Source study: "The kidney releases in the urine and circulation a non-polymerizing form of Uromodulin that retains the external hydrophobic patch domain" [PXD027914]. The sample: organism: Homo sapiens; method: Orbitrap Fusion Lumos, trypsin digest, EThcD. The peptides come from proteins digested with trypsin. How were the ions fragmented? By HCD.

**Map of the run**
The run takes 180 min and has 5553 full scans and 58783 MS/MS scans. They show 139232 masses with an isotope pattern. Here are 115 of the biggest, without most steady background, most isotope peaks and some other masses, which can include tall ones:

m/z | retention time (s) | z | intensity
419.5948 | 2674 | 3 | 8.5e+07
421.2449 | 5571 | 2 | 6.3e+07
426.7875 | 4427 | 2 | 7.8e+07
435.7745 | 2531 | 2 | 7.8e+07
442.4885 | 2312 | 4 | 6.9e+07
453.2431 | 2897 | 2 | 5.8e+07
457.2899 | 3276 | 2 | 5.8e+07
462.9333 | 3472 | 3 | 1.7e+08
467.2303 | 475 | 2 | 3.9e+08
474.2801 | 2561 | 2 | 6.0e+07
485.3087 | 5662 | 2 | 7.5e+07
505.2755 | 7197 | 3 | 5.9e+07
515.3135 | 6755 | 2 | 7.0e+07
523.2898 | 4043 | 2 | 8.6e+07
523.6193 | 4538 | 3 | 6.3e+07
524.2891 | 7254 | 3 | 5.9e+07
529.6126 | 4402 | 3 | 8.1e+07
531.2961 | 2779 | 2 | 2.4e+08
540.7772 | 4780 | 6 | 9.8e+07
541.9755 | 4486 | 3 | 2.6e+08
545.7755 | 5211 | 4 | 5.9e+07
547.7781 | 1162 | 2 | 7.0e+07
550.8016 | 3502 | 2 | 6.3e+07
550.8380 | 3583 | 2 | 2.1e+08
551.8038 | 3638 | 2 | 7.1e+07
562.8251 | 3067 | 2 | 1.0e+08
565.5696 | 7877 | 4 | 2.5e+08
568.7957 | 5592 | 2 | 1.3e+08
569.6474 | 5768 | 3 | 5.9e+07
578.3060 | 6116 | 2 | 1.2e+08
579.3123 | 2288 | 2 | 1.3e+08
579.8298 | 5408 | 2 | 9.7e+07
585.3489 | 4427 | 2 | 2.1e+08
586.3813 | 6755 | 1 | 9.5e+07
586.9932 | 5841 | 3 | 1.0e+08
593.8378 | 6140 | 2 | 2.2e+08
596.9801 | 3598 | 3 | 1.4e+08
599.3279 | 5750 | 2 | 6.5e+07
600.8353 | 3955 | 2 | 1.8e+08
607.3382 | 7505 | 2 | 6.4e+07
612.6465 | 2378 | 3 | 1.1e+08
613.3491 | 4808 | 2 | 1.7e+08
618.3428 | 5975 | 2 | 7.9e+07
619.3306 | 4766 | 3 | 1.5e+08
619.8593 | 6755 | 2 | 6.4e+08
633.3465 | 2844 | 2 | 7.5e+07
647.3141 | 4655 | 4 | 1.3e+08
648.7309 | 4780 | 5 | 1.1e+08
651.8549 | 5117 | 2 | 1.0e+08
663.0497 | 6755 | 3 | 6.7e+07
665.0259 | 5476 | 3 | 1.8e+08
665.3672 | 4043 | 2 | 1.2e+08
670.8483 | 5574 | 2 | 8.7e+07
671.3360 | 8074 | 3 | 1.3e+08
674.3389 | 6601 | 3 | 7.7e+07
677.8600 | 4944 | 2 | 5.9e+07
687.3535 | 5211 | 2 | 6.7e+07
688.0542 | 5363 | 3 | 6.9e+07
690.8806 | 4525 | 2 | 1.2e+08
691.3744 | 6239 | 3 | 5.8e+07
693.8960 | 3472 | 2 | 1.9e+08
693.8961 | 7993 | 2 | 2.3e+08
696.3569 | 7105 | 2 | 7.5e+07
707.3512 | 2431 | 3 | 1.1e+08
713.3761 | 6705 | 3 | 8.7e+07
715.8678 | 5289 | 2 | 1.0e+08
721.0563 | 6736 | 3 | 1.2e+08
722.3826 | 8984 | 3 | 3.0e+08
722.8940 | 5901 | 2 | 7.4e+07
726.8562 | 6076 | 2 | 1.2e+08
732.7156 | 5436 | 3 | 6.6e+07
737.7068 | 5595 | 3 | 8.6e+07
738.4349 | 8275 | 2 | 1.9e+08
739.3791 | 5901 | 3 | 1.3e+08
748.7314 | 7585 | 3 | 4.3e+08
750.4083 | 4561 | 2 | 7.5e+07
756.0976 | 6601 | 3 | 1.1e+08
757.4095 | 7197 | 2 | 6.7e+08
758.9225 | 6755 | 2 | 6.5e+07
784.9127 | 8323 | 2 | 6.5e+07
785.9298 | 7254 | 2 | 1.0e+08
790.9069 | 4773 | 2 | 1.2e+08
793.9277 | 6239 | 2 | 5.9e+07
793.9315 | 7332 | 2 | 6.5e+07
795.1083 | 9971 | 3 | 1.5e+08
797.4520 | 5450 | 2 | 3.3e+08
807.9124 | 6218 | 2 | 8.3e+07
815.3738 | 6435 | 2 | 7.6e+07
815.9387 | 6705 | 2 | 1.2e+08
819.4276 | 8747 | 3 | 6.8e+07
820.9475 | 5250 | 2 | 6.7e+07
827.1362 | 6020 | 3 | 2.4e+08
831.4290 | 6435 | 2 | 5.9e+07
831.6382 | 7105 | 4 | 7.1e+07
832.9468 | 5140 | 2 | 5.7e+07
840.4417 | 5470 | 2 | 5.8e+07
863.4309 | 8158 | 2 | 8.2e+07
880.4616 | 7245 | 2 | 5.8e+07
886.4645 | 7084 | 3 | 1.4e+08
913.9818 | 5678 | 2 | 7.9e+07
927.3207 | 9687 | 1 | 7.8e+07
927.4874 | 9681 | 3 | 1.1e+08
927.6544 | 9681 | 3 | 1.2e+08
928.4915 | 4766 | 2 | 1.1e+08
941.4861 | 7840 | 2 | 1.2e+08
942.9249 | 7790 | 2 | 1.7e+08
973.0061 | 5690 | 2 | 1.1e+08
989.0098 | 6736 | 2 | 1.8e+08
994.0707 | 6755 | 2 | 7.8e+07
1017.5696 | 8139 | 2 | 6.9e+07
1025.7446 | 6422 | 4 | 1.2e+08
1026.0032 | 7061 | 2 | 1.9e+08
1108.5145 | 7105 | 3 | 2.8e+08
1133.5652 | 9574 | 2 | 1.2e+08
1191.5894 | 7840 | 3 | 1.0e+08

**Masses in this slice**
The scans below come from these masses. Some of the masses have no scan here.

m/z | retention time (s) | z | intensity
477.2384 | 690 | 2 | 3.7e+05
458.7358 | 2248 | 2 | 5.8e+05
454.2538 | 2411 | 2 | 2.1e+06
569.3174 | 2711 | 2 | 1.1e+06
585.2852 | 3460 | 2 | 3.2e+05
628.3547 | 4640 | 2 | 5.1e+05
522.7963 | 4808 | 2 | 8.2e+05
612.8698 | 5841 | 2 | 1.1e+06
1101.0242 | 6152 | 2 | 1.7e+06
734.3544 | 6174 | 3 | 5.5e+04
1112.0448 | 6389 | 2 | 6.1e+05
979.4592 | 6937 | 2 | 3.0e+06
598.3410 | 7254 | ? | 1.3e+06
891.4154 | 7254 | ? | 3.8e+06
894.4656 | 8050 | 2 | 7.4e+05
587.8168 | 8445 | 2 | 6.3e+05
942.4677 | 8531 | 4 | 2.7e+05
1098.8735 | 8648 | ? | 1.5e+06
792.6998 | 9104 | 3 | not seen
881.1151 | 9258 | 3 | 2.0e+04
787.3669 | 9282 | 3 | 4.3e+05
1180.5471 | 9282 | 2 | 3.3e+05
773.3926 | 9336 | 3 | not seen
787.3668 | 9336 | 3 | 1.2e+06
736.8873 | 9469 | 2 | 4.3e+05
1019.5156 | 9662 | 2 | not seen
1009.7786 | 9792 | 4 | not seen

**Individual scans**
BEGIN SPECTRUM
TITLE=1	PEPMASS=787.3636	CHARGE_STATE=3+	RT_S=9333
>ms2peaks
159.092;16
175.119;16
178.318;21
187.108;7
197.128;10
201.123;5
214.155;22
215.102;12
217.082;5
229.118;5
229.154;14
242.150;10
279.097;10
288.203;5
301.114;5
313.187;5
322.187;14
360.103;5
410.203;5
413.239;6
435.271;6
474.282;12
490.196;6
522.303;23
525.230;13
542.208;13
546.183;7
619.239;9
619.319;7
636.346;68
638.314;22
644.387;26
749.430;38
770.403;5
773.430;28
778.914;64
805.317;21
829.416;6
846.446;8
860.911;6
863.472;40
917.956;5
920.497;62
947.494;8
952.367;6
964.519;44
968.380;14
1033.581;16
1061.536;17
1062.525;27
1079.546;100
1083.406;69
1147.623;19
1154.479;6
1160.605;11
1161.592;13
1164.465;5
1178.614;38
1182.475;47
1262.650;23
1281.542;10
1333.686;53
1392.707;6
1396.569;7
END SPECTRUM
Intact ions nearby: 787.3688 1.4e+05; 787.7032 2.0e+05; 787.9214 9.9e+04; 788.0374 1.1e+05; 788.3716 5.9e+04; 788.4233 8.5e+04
Fragment assignments: y1 +R (175.119), y2 +F (322.187), y3 +L (435.271), y4 +S (522.303), y5 +N (636.346), y6 +L (749.430), y7 +N (863.472), y8 +T (964.519), y9 +D (1079.546), y10 +V (1178.614), y12 +DV (1392.707), b4 (490.196), b5 +E (619.239), b6 +W (805.317), b7 +Y (968.380), b8 +D (1083.406), b8++ (542.208), b9 +V (1182.475), b10 +V (1281.542), b11 +D (1396.569), y5-NH3 (619.319), y7-NH3 (846.446), y8-NH3 (947.494), y9-H2O (1061.536), y9-NH3 (1062.525), y10-H2O (1160.605), y10-NH3 (1161.592), b5-H2O++ (301.114), b9-H2O (1164.465), a9 (1154.479), int DV-CO (187.108), int SL (201.123), int DV (215.102), int DT (217.082), int YD (279.097), int DDE (360.103), int DDEW (546.183), imm W (159.092)
Best candidate: MKDDEWYDVVDTNLNSLFR [very likely, 90%]
Another precursor seems to contribute: QLADNLFEGLWLR (2+, m/z 787.92): b2 (242.150), y2 (288.203), b3 (313.187), y3 (474.282), y5 (644.387), y6 (773.430), y7 (920.497), y8 (1033.581), y9 (1147.623), y10 (1262.650), y11 (1333.686)

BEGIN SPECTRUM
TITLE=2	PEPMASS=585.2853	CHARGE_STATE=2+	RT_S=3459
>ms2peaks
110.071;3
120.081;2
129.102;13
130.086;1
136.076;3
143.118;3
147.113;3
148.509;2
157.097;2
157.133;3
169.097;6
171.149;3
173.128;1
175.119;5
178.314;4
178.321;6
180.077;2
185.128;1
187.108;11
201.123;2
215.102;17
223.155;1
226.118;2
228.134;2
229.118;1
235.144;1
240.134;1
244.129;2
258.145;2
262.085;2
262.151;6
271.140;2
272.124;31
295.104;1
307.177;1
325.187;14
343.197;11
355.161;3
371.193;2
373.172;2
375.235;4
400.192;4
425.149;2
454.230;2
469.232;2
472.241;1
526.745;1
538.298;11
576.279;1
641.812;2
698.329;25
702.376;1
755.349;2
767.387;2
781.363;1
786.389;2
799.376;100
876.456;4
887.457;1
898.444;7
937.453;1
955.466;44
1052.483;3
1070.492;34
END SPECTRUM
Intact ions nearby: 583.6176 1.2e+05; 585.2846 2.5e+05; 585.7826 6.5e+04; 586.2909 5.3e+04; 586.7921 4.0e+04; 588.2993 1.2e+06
Fragment assignments: y1 +R (175.119), y2 +S (262.151), y3 +L (375.235), y4 +Y (538.298), y5 +C(+57.02) (698.329), y6 +T (799.376), y6++ (400.192), y7 +V (898.444), y8 +G (955.466), y9 +D (1070.492), b2 +VD (215.102), b3 +G (272.124), b4 +V (371.193), b5 +T (472.241), y6-H2O (781.363), y8-H2O (937.453), y8-H2O++ (469.232), y9-H2O (1052.483), y9-H2O++ (526.745), b5-H2O (454.230), a2 (187.108), a3 (244.129), a4 (343.197), precursor-H2O++ (576.279), int GV-CO (129.102), int GV (157.097), int VT-CO (173.128), int VT (201.123), int GVT-H2O (240.134), int GVT (258.145), int TC(+57.02) (262.085), int DGVT (373.172), int TC(+57.02)Y (425.149), imm Y (136.076)
Best candidate: VDGVTC(+57.02)YLSR [near certain, 99%]

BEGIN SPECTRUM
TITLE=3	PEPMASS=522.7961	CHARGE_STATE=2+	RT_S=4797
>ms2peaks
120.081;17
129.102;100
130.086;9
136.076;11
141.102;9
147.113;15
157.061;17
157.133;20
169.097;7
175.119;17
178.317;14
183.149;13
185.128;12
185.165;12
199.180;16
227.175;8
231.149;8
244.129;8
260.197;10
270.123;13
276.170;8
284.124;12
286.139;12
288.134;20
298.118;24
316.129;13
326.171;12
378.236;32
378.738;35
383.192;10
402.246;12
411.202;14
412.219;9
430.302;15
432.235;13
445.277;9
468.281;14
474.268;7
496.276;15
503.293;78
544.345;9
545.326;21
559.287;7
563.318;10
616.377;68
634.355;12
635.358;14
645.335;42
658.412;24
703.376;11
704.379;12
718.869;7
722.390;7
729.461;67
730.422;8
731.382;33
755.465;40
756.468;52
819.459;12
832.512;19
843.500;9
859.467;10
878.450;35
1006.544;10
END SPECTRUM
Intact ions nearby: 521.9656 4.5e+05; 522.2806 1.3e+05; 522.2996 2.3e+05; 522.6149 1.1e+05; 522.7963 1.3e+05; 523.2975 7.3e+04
Fragment assignments: y1 +R (175.119), y3 +QV (402.246), y4 +T (503.293), y5 +L (616.377), y6 +L (729.461), b2 +EW (316.129), b2-H2O (298.118), b3-H2O (411.202), a2 (288.134)
Best candidate: EWLLTQVR [very likely, 90%]
Another precursor seems to contribute: KLYASASSPLDGLIK (3+, m/z 521.63): y1 (147.113), y2 (260.197), y4 (430.302), y5 (545.326), b5 (563.318), b6 (634.355), y6 (658.412), y7 (755.465)

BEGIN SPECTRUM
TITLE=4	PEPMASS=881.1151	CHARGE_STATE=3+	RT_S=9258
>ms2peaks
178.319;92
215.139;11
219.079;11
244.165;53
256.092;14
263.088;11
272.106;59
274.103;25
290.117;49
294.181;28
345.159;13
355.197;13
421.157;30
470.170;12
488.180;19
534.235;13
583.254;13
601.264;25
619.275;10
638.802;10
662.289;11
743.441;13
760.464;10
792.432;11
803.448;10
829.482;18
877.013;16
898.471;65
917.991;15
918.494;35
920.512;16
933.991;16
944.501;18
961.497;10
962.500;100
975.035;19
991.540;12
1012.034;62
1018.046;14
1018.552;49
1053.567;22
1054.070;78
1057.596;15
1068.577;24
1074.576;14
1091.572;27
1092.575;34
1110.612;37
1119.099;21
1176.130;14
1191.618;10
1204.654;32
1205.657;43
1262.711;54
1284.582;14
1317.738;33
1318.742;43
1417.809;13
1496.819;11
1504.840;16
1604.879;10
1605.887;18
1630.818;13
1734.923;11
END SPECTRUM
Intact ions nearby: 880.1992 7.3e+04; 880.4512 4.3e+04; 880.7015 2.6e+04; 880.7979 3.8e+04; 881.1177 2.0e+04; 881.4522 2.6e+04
Fragment assignments: y2 +FK (294.181), y11 (1262.711), y13 +PH (1496.819), y14++ +S (792.432), y16++ +PD (898.471), y17++ +A (933.991), y18++ +G (962.500), y19++ +V (1012.034), y20++ +L (1068.577), y21++ +T (1119.099), b3 +DGT (274.103), b6 +MTL (619.275), b3-H2O (256.092), b5-H2O (488.180), b6-H2O (601.264)
Best candidate: DGTMTLVGAPDSPHPSPTVFNLIFK [very likely, 90%]
Another precursor seems to contribute: ASMMIASLTETSVILFDKDTLQPK (3+, m/z 880.46): y2 (244.165), b3 (290.117), b4 (421.157), y7 (829.482), y8 (944.501), y9 (1091.572), y10 (1204.654), y11 (1317.738), y14 (1604.879)

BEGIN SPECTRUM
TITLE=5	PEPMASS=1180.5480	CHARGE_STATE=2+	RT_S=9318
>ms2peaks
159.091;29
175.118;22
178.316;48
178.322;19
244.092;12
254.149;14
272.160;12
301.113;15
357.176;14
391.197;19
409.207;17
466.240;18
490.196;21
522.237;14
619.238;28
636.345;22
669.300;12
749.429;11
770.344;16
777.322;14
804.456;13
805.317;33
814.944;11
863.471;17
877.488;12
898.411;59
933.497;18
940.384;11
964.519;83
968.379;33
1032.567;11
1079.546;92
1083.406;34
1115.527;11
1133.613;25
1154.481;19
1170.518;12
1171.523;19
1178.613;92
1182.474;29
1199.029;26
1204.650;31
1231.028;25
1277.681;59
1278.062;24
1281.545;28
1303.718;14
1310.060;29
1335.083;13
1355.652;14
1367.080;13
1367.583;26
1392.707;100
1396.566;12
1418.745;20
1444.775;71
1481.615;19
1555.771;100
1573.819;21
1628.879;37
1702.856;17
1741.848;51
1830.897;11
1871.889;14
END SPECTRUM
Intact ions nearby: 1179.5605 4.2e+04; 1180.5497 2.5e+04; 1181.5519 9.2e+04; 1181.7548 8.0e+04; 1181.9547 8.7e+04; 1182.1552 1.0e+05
The same neutral mass as scan 1, at another charge and at about the same time. The peaks in common include that scan's y1, y5, y6, y7, y8, y9, y10 and y12.
Fragment assignments: y1 +R (175.118), y5 (636.345), y6 +L (749.429), y7 +N (863.471), y8 +T (964.519), y9 +D (1079.546), y10 +V (1178.613), y11 +V (1277.681), y12 +D (1392.707), y13 +Y (1555.771), y14 +W (1741.848), b4 (490.196), b5 +E (619.238), b6 +W (805.317), b7 +Y (968.379), b8 +D (1083.406), b9 +V (1182.474), b10 +V (1281.545), b11 +D (1396.566), a6 (777.322), a7 (940.384), a9 (1154.481), imm W (159.091)
Best candidate: MKDDEWYDVVDTNLNSLFR [near certain, 99%]

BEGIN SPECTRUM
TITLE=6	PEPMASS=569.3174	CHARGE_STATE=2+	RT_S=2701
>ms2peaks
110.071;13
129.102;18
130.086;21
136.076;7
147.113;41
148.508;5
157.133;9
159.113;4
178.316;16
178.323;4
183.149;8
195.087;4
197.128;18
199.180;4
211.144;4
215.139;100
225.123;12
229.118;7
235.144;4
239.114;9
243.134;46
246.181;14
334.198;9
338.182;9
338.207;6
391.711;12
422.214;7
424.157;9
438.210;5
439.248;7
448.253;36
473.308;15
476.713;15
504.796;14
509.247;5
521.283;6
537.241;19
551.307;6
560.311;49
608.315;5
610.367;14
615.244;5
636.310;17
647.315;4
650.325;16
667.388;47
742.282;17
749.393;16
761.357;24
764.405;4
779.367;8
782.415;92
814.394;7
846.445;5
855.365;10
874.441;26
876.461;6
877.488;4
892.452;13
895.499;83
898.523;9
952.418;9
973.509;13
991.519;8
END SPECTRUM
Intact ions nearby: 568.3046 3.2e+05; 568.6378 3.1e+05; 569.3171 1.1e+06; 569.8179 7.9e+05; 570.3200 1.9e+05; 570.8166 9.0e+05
Fragment assignments: y1 +K (147.113), y2 +V (246.181), y4 +NL (473.308), y5 +H (610.367), y6 +G (667.388), y6++ (334.198), y7 +D (782.415), y7++ (391.711), y8 +L (895.499), y8++ (448.253), y9++ +L (504.796), b2 +EL (243.134), b7 (779.367), b8 +L (892.452), b9 +V (991.519), y1-H2O (129.102), y1-NH3 (130.086), y7-H2O (764.405), y8-H2O (877.488), y8-H2O++ (439.248), b2-H2O (225.123), b3-H2O (338.207), b6-H2O (647.315), b7-H2O (761.357), b8-H2O (874.441), b9-H2O (973.509), a2 (215.139), precursor-H2O++ (560.311), int GH (195.087), int LD (229.118), int GHNL (422.214), int DGHN (424.157), imm H (110.071)
Best candidate: ELLDGHNLVK [near certain, 99%]

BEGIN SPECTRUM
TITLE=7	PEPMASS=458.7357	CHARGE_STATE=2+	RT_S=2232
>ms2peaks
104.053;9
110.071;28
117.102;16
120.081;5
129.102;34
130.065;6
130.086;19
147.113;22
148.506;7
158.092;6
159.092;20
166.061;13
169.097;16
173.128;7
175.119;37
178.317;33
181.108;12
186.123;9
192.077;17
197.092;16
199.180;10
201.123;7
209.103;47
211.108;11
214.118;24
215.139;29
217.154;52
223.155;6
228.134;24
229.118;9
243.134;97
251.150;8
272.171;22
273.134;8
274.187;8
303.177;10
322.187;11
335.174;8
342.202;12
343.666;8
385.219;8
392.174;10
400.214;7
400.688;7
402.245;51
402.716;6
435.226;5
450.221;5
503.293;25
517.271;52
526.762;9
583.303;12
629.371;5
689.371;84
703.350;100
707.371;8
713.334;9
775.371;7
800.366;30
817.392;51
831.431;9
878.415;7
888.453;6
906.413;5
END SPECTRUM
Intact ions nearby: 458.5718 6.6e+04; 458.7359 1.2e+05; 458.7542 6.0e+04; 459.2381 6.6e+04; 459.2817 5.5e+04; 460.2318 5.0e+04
Fragment assignments: y1 +R (175.119), y2 +V (274.187), y3 +Q (402.245), y4 +D (517.271), y5 +W (703.350), y6 +N (817.392), b2 +VN (214.118), y1-NH3 (158.092), y3-NH3 (385.219), y5-NH3++ (343.666), y6-NH3 (800.366), y6-NH3++ (400.688), b2-NH3 (197.092), a2 (186.123), precursor-NH3++ (450.221), imm W (159.092)
Best candidate: VNWDQVR [near certain, 99%]

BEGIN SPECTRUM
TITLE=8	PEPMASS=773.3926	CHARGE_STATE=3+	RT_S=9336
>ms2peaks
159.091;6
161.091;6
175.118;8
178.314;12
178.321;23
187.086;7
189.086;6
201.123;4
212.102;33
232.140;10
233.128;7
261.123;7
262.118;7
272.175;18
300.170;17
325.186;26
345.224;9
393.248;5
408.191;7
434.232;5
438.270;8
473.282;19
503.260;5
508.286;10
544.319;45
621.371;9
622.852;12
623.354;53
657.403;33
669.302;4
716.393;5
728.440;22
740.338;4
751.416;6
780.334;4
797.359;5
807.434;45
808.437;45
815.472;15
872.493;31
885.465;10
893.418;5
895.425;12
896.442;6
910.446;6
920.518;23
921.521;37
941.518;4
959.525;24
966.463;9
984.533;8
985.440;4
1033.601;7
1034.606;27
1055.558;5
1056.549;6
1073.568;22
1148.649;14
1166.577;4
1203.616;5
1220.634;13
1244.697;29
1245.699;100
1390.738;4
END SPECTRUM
Fragment assignments: y1 +R (175.118), y2 +G (232.140), y3 +L (345.224), y4 +Q (473.282), y5 +A (544.319), y6 +L (657.403), y7 +A (728.440), y8 +S (815.472), y9 +G (872.493), y10 +S (959.525), y11 +N (1073.568), y12 +F (1220.634), y14 +GL (1390.738), b2 +TS (189.086), b9 (985.440), y10-H2O (941.518), y11-H2O (1055.558), y11-NH3 (1056.549), y12-NH3 (1203.616), a2 (161.091), int PYF (408.191), int PYFFN (669.302), int PYFFNA (740.338)
Best candidate: TSPYFFNAGLFNSGSALAQLGR [near certain, 99%]
Another precursor seems to contribute: LWPNLLGEIGIYR (2+, m/z 772.44): b2 (300.170), y4 (508.286), y5 (621.371), y7 (807.434), y8 (920.518), y9 (1033.601), y11 (1244.697)

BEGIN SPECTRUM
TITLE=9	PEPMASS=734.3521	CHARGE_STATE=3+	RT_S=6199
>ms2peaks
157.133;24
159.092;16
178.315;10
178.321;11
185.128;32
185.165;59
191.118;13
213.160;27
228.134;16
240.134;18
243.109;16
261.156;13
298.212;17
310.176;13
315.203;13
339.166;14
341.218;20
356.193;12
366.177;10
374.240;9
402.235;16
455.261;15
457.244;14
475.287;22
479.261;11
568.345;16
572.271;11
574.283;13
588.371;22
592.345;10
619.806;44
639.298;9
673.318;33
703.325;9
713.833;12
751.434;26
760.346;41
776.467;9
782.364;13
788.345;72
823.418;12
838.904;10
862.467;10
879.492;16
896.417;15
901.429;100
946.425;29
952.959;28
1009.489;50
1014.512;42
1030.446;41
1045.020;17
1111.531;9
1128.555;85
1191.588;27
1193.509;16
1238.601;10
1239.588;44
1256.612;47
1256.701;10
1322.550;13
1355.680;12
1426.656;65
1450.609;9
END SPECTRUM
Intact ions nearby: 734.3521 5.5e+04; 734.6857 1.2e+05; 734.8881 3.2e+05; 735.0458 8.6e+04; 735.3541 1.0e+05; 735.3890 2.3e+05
Fragment assignments: y2 +NK (261.156), y3 +L (374.240), y4 +T (475.287), y5 +L (588.371), y6 +Y (751.434), y7 +Q (879.492), b9 (1030.446), b10 +Y (1193.509), b11 +E (1322.550), b12 +Q (1450.609), y7-NH3 (862.467), a2 (191.118)
Best candidate: AFLEHTESDYEQYLTLNK [very likely, 90%]
Another precursor seems to contribute: IVQNLLDTDFYK (2+, m/z 734.89): b2 (213.160), y2 (310.176), b3 (341.218), b4 (455.261), y3 (457.244), b5 (568.345), y4 (572.271), y5 (673.318), y6 (788.345), y7 (901.429), y8 (1014.512), y9 (1128.555), y10 (1256.612), y11 (1355.680)

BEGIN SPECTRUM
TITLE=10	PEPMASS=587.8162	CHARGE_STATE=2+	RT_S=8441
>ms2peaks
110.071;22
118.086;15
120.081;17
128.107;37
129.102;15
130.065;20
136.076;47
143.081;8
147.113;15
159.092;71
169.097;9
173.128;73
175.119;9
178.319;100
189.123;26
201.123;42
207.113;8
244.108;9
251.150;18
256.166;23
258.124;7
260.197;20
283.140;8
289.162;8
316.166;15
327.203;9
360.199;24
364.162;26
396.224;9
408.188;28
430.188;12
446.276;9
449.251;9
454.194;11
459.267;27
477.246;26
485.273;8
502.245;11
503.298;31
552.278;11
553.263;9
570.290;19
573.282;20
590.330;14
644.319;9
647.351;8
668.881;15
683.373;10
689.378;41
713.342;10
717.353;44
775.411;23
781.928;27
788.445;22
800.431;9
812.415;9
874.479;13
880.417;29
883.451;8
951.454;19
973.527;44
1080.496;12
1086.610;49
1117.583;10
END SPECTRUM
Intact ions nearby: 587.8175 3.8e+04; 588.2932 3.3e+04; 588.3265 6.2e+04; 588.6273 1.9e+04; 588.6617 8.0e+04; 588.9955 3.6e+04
Fragment assignments: y1 +V (118.086), y2 +A (189.123), b2 +AA (143.081), b3 +L (256.166), b4 +A (327.203), b6 +SA (485.273), b9 +PAF (800.431), b5-H2O (396.224), imm F (120.081), imm W (159.092)
Best candidate: AALASAPAFWAV [very likely, 90%]
Another precursor seems to contribute: QGLGDVIEAYEEVANR (3+, m/z 588.29): y1 (175.119), y2 (289.162), y3 (360.199), y4 (459.267), b6 (570.290), b7 (683.373), y6 (717.353), b8 (812.415), y7 (880.417), b9 (883.451), y8 (951.454), y9 (1080.496)

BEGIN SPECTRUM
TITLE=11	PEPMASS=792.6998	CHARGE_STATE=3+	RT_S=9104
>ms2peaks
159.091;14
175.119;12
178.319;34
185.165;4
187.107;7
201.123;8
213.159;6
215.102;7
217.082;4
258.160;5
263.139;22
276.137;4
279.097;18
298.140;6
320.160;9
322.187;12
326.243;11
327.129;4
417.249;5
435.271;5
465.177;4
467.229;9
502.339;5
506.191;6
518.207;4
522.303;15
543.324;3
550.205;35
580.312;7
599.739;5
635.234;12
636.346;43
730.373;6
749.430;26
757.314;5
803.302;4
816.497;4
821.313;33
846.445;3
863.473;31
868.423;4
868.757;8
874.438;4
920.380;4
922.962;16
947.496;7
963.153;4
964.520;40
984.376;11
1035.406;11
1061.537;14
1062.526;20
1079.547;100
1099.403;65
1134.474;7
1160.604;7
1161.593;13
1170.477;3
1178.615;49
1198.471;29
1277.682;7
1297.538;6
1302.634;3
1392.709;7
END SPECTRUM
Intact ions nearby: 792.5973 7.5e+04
Compared with scan 5, this peptide measures about 16.00 Da heavier. Recurring here: that scan's y5, y6, y7, y8, y9, y10, y11 and y12. Shifted by that mass: scan 5's b4 to 506.191, b5 to 635.234, b6 to 821.313, b7 to 984.376, b8 to 1099.403.
Fragment assignments: y1 +R (175.119), y2 +F (322.187), y3 +L (435.271), y4 +S (522.303), y5 +N (636.346), y6 +L (749.430), y7 +N (863.473), y8 +T (964.520), y9 +D (1079.547), y10 +V (1178.615), y11 +V (1277.682), y12 +D (1392.709), b2 +M(+15.99)K (276.137), b4 +DD (506.191), b5 +E (635.234), b6 +W (821.313), b7 +Y (984.376), b8 +D (1099.403), b8++ (550.205), b9 +V (1198.471), b9++ (599.739), b10 +V (1297.538), b12++ +DT (757.314), y7-NH3 (846.445), y8-NH3 (947.496), y9-H2O (1061.537), y9-NH3 (1062.526), y10-H2O (1160.604), y10-NH3 (1161.593), b6-H2O (803.302), b7-CH4SO (920.380), b8-CH4SO (1035.406), b9-CH4SO (1134.474), a9 (1170.477), int DV-CO (187.107), int SL (201.123), int DV (215.102), int DT (217.082), int YD (279.097), int WYD (465.177), imm W (159.091)
Best candidate: M(+15.99)KDDEWYDVVDTNLNSLFR [near certain, 99%]

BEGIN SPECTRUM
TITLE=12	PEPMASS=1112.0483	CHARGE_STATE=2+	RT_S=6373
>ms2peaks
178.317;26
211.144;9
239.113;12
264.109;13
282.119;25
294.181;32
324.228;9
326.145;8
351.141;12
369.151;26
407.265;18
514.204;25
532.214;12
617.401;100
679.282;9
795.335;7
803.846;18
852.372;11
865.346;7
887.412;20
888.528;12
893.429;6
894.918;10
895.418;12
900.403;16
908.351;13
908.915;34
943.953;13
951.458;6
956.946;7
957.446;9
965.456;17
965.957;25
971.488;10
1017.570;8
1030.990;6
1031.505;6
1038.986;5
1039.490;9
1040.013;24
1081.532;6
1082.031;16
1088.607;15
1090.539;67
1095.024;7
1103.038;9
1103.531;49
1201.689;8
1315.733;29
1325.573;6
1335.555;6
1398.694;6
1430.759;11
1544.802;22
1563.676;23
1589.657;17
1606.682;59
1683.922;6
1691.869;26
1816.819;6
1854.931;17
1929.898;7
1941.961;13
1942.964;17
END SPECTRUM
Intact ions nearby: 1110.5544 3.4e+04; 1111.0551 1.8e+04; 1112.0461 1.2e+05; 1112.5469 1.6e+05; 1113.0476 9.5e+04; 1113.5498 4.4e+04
Fragment assignments: none
Best candidate: no peptide assigned

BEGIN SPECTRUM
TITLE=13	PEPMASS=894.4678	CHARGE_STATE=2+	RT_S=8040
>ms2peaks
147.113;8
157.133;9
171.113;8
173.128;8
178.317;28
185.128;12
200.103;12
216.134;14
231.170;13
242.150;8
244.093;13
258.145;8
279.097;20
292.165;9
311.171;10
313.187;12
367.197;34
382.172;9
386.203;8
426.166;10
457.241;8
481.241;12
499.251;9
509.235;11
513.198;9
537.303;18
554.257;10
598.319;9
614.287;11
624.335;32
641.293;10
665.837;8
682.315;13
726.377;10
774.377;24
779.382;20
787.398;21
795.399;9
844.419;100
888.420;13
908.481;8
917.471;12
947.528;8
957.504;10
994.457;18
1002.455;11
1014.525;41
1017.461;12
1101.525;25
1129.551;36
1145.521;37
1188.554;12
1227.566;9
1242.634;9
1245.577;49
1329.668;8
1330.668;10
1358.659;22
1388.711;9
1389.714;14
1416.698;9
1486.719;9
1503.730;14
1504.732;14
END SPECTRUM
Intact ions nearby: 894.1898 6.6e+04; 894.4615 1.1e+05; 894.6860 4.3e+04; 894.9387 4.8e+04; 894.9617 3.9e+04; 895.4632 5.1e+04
Fragment assignments: none
Best candidate: unknown

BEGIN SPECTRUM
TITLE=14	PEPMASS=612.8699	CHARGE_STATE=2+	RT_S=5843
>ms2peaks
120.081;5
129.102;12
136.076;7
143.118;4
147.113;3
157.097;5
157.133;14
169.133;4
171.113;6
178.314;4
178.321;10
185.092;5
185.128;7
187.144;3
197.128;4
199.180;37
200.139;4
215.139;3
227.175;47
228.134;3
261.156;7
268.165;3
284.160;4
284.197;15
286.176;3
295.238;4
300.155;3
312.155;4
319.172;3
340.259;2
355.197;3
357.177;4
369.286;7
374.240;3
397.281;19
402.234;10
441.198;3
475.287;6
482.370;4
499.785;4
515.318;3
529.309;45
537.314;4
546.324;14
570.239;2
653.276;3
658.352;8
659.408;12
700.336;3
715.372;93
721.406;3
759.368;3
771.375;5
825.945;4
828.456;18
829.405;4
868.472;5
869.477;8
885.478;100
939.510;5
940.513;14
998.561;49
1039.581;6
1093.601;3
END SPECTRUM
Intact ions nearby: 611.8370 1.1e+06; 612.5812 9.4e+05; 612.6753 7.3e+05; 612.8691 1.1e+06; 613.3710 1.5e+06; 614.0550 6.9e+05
Fragment assignments: y3 +SGR (319.172), y5 +PL (529.309), y6 +E (658.352), y7 +G (715.372), y8 +I (828.456), y9 +G (885.478), y10 +I (998.561), y10++ (499.785), b2 +LL (227.175), b3 +I (340.259), b4 +G (397.281), a2 (199.180), a4 (369.286), int IG-CO (143.118), int IG (171.113), int GIG (228.134), int LIG (284.197), int IGE (300.155), int PLSG (355.197), int GIGE (357.177)
Best candidate: LLIGIGEPLSGR [toss-up, 50%]; alternatively LLIGLGEPLSGR [toss-up, 50%]
Another precursor seems to contribute: QGAKDYLTKPVDEETLIATLNK (4+, m/z 612.58): y1 (147.113), y2 (261.156), y3 (374.240), y4 (475.287), y5 (546.324), y6 (659.408)

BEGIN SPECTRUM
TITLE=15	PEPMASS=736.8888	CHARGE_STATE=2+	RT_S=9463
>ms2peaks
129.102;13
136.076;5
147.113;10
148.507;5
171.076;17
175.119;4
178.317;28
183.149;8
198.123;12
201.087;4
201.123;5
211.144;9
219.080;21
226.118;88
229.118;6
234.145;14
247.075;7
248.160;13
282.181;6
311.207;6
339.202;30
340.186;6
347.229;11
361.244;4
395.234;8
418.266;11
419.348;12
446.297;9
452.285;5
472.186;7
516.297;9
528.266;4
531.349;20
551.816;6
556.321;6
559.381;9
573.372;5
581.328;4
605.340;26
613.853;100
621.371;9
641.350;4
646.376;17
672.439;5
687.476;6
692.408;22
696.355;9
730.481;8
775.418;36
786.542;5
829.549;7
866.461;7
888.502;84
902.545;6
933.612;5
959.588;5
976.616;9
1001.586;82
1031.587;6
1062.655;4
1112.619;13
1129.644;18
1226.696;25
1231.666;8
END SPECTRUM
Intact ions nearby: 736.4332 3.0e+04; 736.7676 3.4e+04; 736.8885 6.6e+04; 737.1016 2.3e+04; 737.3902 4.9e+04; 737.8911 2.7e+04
Fragment assignments: y1 +K (147.113), y2 +T (248.160), y3 +L (361.244), y4 +G (418.266), y5 +L (531.349), y6 +D (646.376), y7 +E (775.418), y8 +L (888.502), y9 +I (1001.586), y10 +Q (1129.644), y11 +P (1226.696), y11++ (613.853), b2 +DM (247.075), b4 +PQ (472.186), y1-H2O (129.102), y10-NH3 (1112.619), y10-H2O++ (556.321), y11-NH3++ (605.340), a2 (219.080), int PQ-CO (198.123), int DL-CO (201.123), int PQ (226.118), int DL (229.118), int PQI (339.202), int PQIL (452.285), int PQILE (581.328), int PQILED (696.355)
Best candidate: DMPQILEDLGLTK [very likely, 90%]; alternatively DMPQILEDLGITK [long shot, 10%]

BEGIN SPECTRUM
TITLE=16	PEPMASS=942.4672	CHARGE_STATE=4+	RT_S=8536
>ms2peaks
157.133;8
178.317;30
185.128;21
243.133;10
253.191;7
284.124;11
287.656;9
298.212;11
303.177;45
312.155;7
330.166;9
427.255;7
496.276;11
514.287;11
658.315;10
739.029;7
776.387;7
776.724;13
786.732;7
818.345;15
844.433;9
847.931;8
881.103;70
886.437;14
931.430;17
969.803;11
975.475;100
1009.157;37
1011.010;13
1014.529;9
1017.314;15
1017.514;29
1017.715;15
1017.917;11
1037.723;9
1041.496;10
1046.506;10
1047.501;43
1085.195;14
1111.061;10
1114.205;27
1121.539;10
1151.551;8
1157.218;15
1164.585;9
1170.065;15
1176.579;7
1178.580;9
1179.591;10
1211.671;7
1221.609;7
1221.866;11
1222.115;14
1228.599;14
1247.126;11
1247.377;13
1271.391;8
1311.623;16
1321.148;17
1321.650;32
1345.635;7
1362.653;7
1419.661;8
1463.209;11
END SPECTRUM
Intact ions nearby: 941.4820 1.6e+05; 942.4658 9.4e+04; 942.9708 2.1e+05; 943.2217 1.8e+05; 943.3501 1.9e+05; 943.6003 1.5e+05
Fragment assignments: y2 +QR (303.177), y4++ +RD (287.656), y20++ (1179.591), y20+++ (786.732), y23++ +PAD (1321.148), y23+++ (881.103), y26+++ +PAD (975.475), y27+++ +T (1009.157), y28+++ +D (1047.501), y29+++ +L (1085.195), y30+++ +S (1114.205), y31+++ +E (1157.218), b2 +IA (185.128), b3 +I (298.212), b4 +E (427.255), b5 +S (514.287), y21-NH3++ (1228.599), b5-H2O (496.276), a2 (157.133), int IE (243.133), int PAD (284.124), int IES-H2O (312.155), int IES (330.166), y23++ isotope (1321.650)
Best candidate: IAIESLDTPADPADAASVEEERTWLVNAIDRDQR [very likely, 90%]

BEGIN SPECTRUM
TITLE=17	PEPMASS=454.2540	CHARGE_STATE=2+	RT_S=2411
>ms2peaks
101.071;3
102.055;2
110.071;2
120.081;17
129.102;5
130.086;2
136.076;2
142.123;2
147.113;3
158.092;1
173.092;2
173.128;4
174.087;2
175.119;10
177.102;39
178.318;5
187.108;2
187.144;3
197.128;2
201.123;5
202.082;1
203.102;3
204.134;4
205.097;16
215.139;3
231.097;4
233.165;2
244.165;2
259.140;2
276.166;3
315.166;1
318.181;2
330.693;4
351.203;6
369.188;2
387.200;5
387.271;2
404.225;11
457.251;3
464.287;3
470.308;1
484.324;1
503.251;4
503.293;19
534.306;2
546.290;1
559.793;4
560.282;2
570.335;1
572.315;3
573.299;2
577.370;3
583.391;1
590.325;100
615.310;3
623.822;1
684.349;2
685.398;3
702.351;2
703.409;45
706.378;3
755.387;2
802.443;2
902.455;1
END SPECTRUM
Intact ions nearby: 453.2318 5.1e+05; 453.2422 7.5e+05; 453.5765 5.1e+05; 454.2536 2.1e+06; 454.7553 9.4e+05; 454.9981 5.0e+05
Fragment assignments: y1 +R (175.119), y2 +T (276.166), y3 +Q (404.225), y4 +V (503.293), y5 +S (590.325), y6 +I (703.409), b2 +GF (205.097), b3 +I (318.181), y1-NH3 (158.092), y2-NH3 (259.140), y5-H2O (572.315), y5-NH3 (573.299), y6-H2O (685.398), b4-H2O (387.200), b6-NH3 (615.310), a2 (177.102), int IS-CO (173.128), int SV (187.108), int IS (201.123), int SVQ (315.166), imm Q (101.071), imm F (120.081)
Best candidate: GFISVQTR [near certain, 99%]

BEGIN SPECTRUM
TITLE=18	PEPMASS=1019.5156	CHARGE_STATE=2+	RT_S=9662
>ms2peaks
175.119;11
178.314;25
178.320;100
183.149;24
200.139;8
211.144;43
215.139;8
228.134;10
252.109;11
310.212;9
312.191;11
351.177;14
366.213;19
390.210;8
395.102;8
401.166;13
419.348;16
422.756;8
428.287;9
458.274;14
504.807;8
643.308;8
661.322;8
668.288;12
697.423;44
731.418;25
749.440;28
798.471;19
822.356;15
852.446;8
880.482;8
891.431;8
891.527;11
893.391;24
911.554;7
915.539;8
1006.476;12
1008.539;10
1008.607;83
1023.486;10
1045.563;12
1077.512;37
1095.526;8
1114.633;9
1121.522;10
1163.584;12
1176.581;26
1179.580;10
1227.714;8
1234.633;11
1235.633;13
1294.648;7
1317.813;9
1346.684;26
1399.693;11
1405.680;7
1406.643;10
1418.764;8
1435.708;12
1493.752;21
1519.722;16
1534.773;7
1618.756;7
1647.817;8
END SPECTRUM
Fragment assignments: y1 +R (175.119), y4 +GGT (390.210), y7 +WMD (822.356), y8 +A (893.391), y9 +L (1006.476), y10 +A (1077.512), y11 +V (1176.581), y13 +GL (1346.684), y14 +F (1493.752), b2 +IT (215.139)
Best candidate: ITNSEFGLVALAWMDGGTR [very likely, 90%]

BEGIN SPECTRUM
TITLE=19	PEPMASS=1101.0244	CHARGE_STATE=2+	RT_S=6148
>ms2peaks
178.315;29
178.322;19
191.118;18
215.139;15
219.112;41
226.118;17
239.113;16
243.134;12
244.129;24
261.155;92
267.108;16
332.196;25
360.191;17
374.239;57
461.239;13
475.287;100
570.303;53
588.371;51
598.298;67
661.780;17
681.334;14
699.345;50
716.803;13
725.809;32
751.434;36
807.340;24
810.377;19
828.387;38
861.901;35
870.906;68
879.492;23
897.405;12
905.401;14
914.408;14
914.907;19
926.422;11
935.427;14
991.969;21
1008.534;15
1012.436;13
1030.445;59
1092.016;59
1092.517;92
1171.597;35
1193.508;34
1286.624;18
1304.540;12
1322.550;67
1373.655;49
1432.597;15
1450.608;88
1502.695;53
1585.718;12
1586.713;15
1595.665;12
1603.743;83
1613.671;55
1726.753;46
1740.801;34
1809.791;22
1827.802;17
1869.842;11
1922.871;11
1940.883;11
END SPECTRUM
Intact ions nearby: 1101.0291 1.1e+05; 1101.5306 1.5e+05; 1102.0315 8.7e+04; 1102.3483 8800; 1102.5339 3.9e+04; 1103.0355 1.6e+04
Same neutral mass as scan 9, at another charge. Shared peaks include scan 9's b11, b12, y2, y3, y4, y5, y6 and y7.
Fragment assignments: y2 +NK (261.155), y3 +L (374.239), y4 +T (475.287), y5 +L (588.371), y6 +Y (751.434), y7 +Q (879.492), y8 +E (1008.534), y9 +Y (1171.597), y10 +D (1286.624), y11 +S (1373.655), y12 +E (1502.695), y13 +T (1603.743), y14 +H (1740.801), y14++ (870.906), y15 +E (1869.842), y15++ (935.427), y16++ +L (991.969), b2 +AF (219.112), b3 +L (332.196), b4 +E (461.239), b5 +H (598.298), b6 +T (699.345), b7 +E (828.387), b9 +SD (1030.445), b10 +Y (1193.508), b11 +E (1322.550), b11++ (661.780), b12 +Q (1450.608), b12++ (725.809), b13 +Y (1613.671), b13++ (807.340), b14 +L (1726.753), b15 +T (1827.802), b15++ (914.408), b16 +L (1940.883), y2-NH3 (244.129), y13-NH3 (1586.713), y14-H2O++ (861.901), y15-H2O++ (926.422), b6-H2O (681.334), b7-H2O (810.377), b8-H2O (897.405), b9-H2O (1012.436), b11-H2O (1304.540), b12-H2O (1432.597), b12-H2O++ (716.803), b13-H2O (1595.665), b15-H2O (1809.791), b15-H2O++ (905.401), b16-H2O (1922.871), a2 (191.118), a5 (570.303), precursor-H2O++ (1092.016), precursor-NH3++ (1092.517), int LT (215.139), int HT (239.113), int LE (243.134), int EH (267.108), b15++ isotope (914.907)
Best candidate: AFLEHTESDYEQYLTLNK [near certain, 99%]

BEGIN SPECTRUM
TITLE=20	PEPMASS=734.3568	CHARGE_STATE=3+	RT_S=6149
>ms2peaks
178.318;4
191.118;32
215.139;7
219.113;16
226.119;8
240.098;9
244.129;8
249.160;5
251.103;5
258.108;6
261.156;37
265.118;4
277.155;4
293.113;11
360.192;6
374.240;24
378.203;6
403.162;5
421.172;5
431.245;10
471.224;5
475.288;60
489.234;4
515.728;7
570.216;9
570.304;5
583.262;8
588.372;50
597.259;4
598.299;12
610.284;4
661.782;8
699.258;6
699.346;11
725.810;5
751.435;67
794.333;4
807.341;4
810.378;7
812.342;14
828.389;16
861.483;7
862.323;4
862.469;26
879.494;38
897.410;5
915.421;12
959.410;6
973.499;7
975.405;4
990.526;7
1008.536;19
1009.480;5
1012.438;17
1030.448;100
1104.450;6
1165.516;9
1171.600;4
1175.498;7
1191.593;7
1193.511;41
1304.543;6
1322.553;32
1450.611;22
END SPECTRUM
Same precursor as scan 9. The peaks in common include scan 9's b11, b12, y2, y3, y4, y5, y6 and y7.
Fragment assignments: y2 +NK (261.156), y3 +L (374.240), y4 +T (475.288), y5 +L (588.372), y6 +Y (751.435), y7 +Q (879.494), y8 +E (1008.536), y9 +Y (1171.600), b2 +AF (219.113), b5 +LEH (598.299), b6 +T (699.346), b7 +E (828.389), b8 +S (915.421), b9 +D (1030.448), b9++ (515.728), b10 +Y (1193.511), b10++ (597.259), b11 +E (1322.553), b11++ (661.782), b12 +Q (1450.611), b12++ (725.810), b13++ +Y (807.341), y2-NH3 (244.129), y7-H2O (861.483), y7-NH3 (862.469), y7-H2O++ (431.245), y8-H2O (990.526), b7-H2O (810.378), b8-H2O (897.410), b9-H2O (1012.438), b10-H2O (1175.498), b11-H2O (1304.543), a2 (191.118), a5 (570.304), a10 (1165.516), int LT (215.139), int EQ-H2O (240.098), int YL-CO (249.160), int EQ (258.108), int YE-CO (265.118), int YL (277.155), int YE (293.113), int YLT-H2O (360.192), int YLT (378.203), int YEQ-H2O (403.162), int YEQ (421.172)
Best candidate: AFLEHTESDYEQYLTLNK [very likely, 90%]

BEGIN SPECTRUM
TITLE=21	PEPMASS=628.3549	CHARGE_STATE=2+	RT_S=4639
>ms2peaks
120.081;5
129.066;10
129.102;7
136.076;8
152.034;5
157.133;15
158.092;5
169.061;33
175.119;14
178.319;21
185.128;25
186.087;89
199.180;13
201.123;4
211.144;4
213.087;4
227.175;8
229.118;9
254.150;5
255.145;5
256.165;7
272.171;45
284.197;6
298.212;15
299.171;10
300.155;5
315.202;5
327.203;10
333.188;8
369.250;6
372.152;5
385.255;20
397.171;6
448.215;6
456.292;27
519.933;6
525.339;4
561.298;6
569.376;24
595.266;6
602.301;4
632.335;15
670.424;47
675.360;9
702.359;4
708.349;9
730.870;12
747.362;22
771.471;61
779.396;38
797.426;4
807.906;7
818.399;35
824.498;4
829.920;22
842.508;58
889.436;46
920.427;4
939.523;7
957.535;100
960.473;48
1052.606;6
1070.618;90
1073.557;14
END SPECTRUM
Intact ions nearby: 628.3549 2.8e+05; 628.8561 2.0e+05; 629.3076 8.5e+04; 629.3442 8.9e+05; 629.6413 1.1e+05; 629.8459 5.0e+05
Fragment assignments: y1 +R (175.119), y2 +P (272.171), y3 +I (385.255), y4 +A (456.292), y5 +L (569.376), y6 +T (670.424), y7 +T (771.471), y8 +A (842.508), y9 +D (957.535), y10 +L (1070.618), b2 +GQ (186.087), b3 +L (299.171), y2-NH3 (255.145), y6-NH3++ (327.203), y8-H2O (824.498), y9-H2O (939.523), y10-H2O (1052.606), b2-NH3 (169.061), b4-NH3 (397.171), a2 (158.092), int LD-CO (201.123), int IP (211.144), int LD (229.118), int LDA (300.155)
Best candidate: GQLDATTLAIPR [near certain, 99%]
Another precursor seems to contribute: ALLAAADALDASR (2+, m/z 629.34): b2 (185.128), b3 (298.212), y3 (333.188), b4 (369.250), y4 (448.215), y5 (561.298), y6 (632.335), y7 (747.362), y8 (818.399), y9 (889.436), y10 (960.473), y11 (1073.557)

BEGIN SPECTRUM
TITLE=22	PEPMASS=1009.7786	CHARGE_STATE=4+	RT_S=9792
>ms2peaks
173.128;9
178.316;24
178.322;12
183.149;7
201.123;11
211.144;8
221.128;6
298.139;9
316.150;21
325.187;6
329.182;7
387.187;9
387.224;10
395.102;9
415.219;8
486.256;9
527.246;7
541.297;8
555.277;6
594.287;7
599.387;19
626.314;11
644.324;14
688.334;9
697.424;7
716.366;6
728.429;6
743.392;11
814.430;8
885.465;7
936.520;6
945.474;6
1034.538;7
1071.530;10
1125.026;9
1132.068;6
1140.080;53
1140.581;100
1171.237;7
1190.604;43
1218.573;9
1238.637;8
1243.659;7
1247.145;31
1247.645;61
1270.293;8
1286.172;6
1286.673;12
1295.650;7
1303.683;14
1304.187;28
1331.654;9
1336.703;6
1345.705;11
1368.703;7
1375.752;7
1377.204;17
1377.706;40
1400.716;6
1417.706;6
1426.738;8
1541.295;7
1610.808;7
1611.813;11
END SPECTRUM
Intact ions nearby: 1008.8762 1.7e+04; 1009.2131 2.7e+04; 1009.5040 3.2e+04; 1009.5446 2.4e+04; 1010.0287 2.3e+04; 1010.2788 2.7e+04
Fragment assignments: y5 (599.387), y6 +E (728.429), y11 (1375.752), y19++ (1140.080), y20++ +T (1190.604), y21++ +L (1247.145), y22++ +I (1303.683), y23++ +M(+15.99) (1377.204), y24++ +V (1426.738), b2 +VT (201.123), b3 +D (316.150), b4 +V (415.219), b5 +A (486.256), b7 +SA (644.324), b8 +V (743.392), b9 +A (814.430), b10 +A (885.465), b12 +AD (1071.530), y21-NH3++ (1238.637), y23-NH3++ (1368.703), b3-H2O (298.139), b6-H2O (555.277), b7-H2O (626.314), a2 (173.128), a4 (387.224), int PNI (325.187), int VASA (329.182), int TDVA (387.187), y19++ isotope (1140.581), y21++ isotope (1247.645), y22++ isotope (1304.187), y23++ isotope (1377.706)
Best candidate: VTDVASAVAAADLVM(+15.99)ILTPDEFQSSLYKNEIEPNIKK [near certain, 99%]

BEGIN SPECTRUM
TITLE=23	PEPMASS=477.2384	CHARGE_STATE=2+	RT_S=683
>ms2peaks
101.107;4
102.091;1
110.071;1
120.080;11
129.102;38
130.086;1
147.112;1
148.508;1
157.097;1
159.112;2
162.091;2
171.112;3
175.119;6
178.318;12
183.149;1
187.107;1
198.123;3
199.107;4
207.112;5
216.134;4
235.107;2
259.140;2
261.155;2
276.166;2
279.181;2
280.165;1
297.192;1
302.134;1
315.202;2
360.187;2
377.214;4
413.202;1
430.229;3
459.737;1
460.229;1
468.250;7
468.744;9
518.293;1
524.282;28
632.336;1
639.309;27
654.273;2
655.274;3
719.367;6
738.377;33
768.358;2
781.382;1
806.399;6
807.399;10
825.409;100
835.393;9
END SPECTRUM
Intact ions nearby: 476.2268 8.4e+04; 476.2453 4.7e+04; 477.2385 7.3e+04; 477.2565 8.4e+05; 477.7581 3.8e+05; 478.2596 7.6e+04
Fragment assignments: y1 +K (147.112), y2 +N (261.155), y5 +GSL (518.293), y6 +N (632.336), y7 +S (719.367), y7++ (360.187), y8 +S (806.399), b2 +FS (235.107), y1-H2O (129.102), y1-NH3 (130.086), a2 (207.112), imm K (101.107), imm F (120.080)
Best candidate: FSSNGSLNK [very likely, 90%]
Another precursor seems to contribute: KSVDFTTR (2+, m/z 477.26): y1 (175.119), b2 (216.134), y2 (276.166), b3 (315.202), y3 (377.214), b4 (430.229), y4 (524.282), y5 (639.309), y6 (738.377), y7 (825.409)

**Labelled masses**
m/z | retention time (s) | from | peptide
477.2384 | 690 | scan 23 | FSSNGSLNK
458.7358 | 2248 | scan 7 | VNWDQVR
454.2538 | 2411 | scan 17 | GFISVQTR
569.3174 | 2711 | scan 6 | ELLDGHNLVK
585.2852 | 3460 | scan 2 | VDGVTC(+57.02)YLSR
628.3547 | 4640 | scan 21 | GQLDATTLAIPR
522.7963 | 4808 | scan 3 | EWLLTQVR
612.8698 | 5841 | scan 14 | LLIGIGEPLSGR (I or L uncertain)
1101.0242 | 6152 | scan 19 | AFLEHTESDYEQYLTLNK
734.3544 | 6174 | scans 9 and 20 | AFLEHTESDYEQYLTLNK
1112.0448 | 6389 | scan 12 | not assigned
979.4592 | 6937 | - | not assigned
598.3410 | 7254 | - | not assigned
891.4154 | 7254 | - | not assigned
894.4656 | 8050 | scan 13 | not assigned
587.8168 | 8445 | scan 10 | AALASAPAFWAV
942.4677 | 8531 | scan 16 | IAIESLDTPADPADAASVEEERTWLVNAIDRDQR
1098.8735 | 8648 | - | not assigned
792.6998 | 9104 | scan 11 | M(+15.99)KDDEWYDVVDTNLNSLFR
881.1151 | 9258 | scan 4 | DGTMTLVGAPDSPHPSPTVFNLIFK
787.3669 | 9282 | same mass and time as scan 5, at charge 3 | MKDDEWYDVVDTNLNSLFR
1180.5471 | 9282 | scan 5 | MKDDEWYDVVDTNLNSLFR
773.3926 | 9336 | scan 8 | TSPYFFNAGLFNSGSALAQLGR
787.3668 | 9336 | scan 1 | MKDDEWYDVVDTNLNSLFR
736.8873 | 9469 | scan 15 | DMPQILEDLGLTK
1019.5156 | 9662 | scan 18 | ITNSEFGLVALAWMDGGTR
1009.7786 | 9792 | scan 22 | VTDVASAVAAADLVM(+15.99)ILTPDEFQSSLYKNEIEPNIKK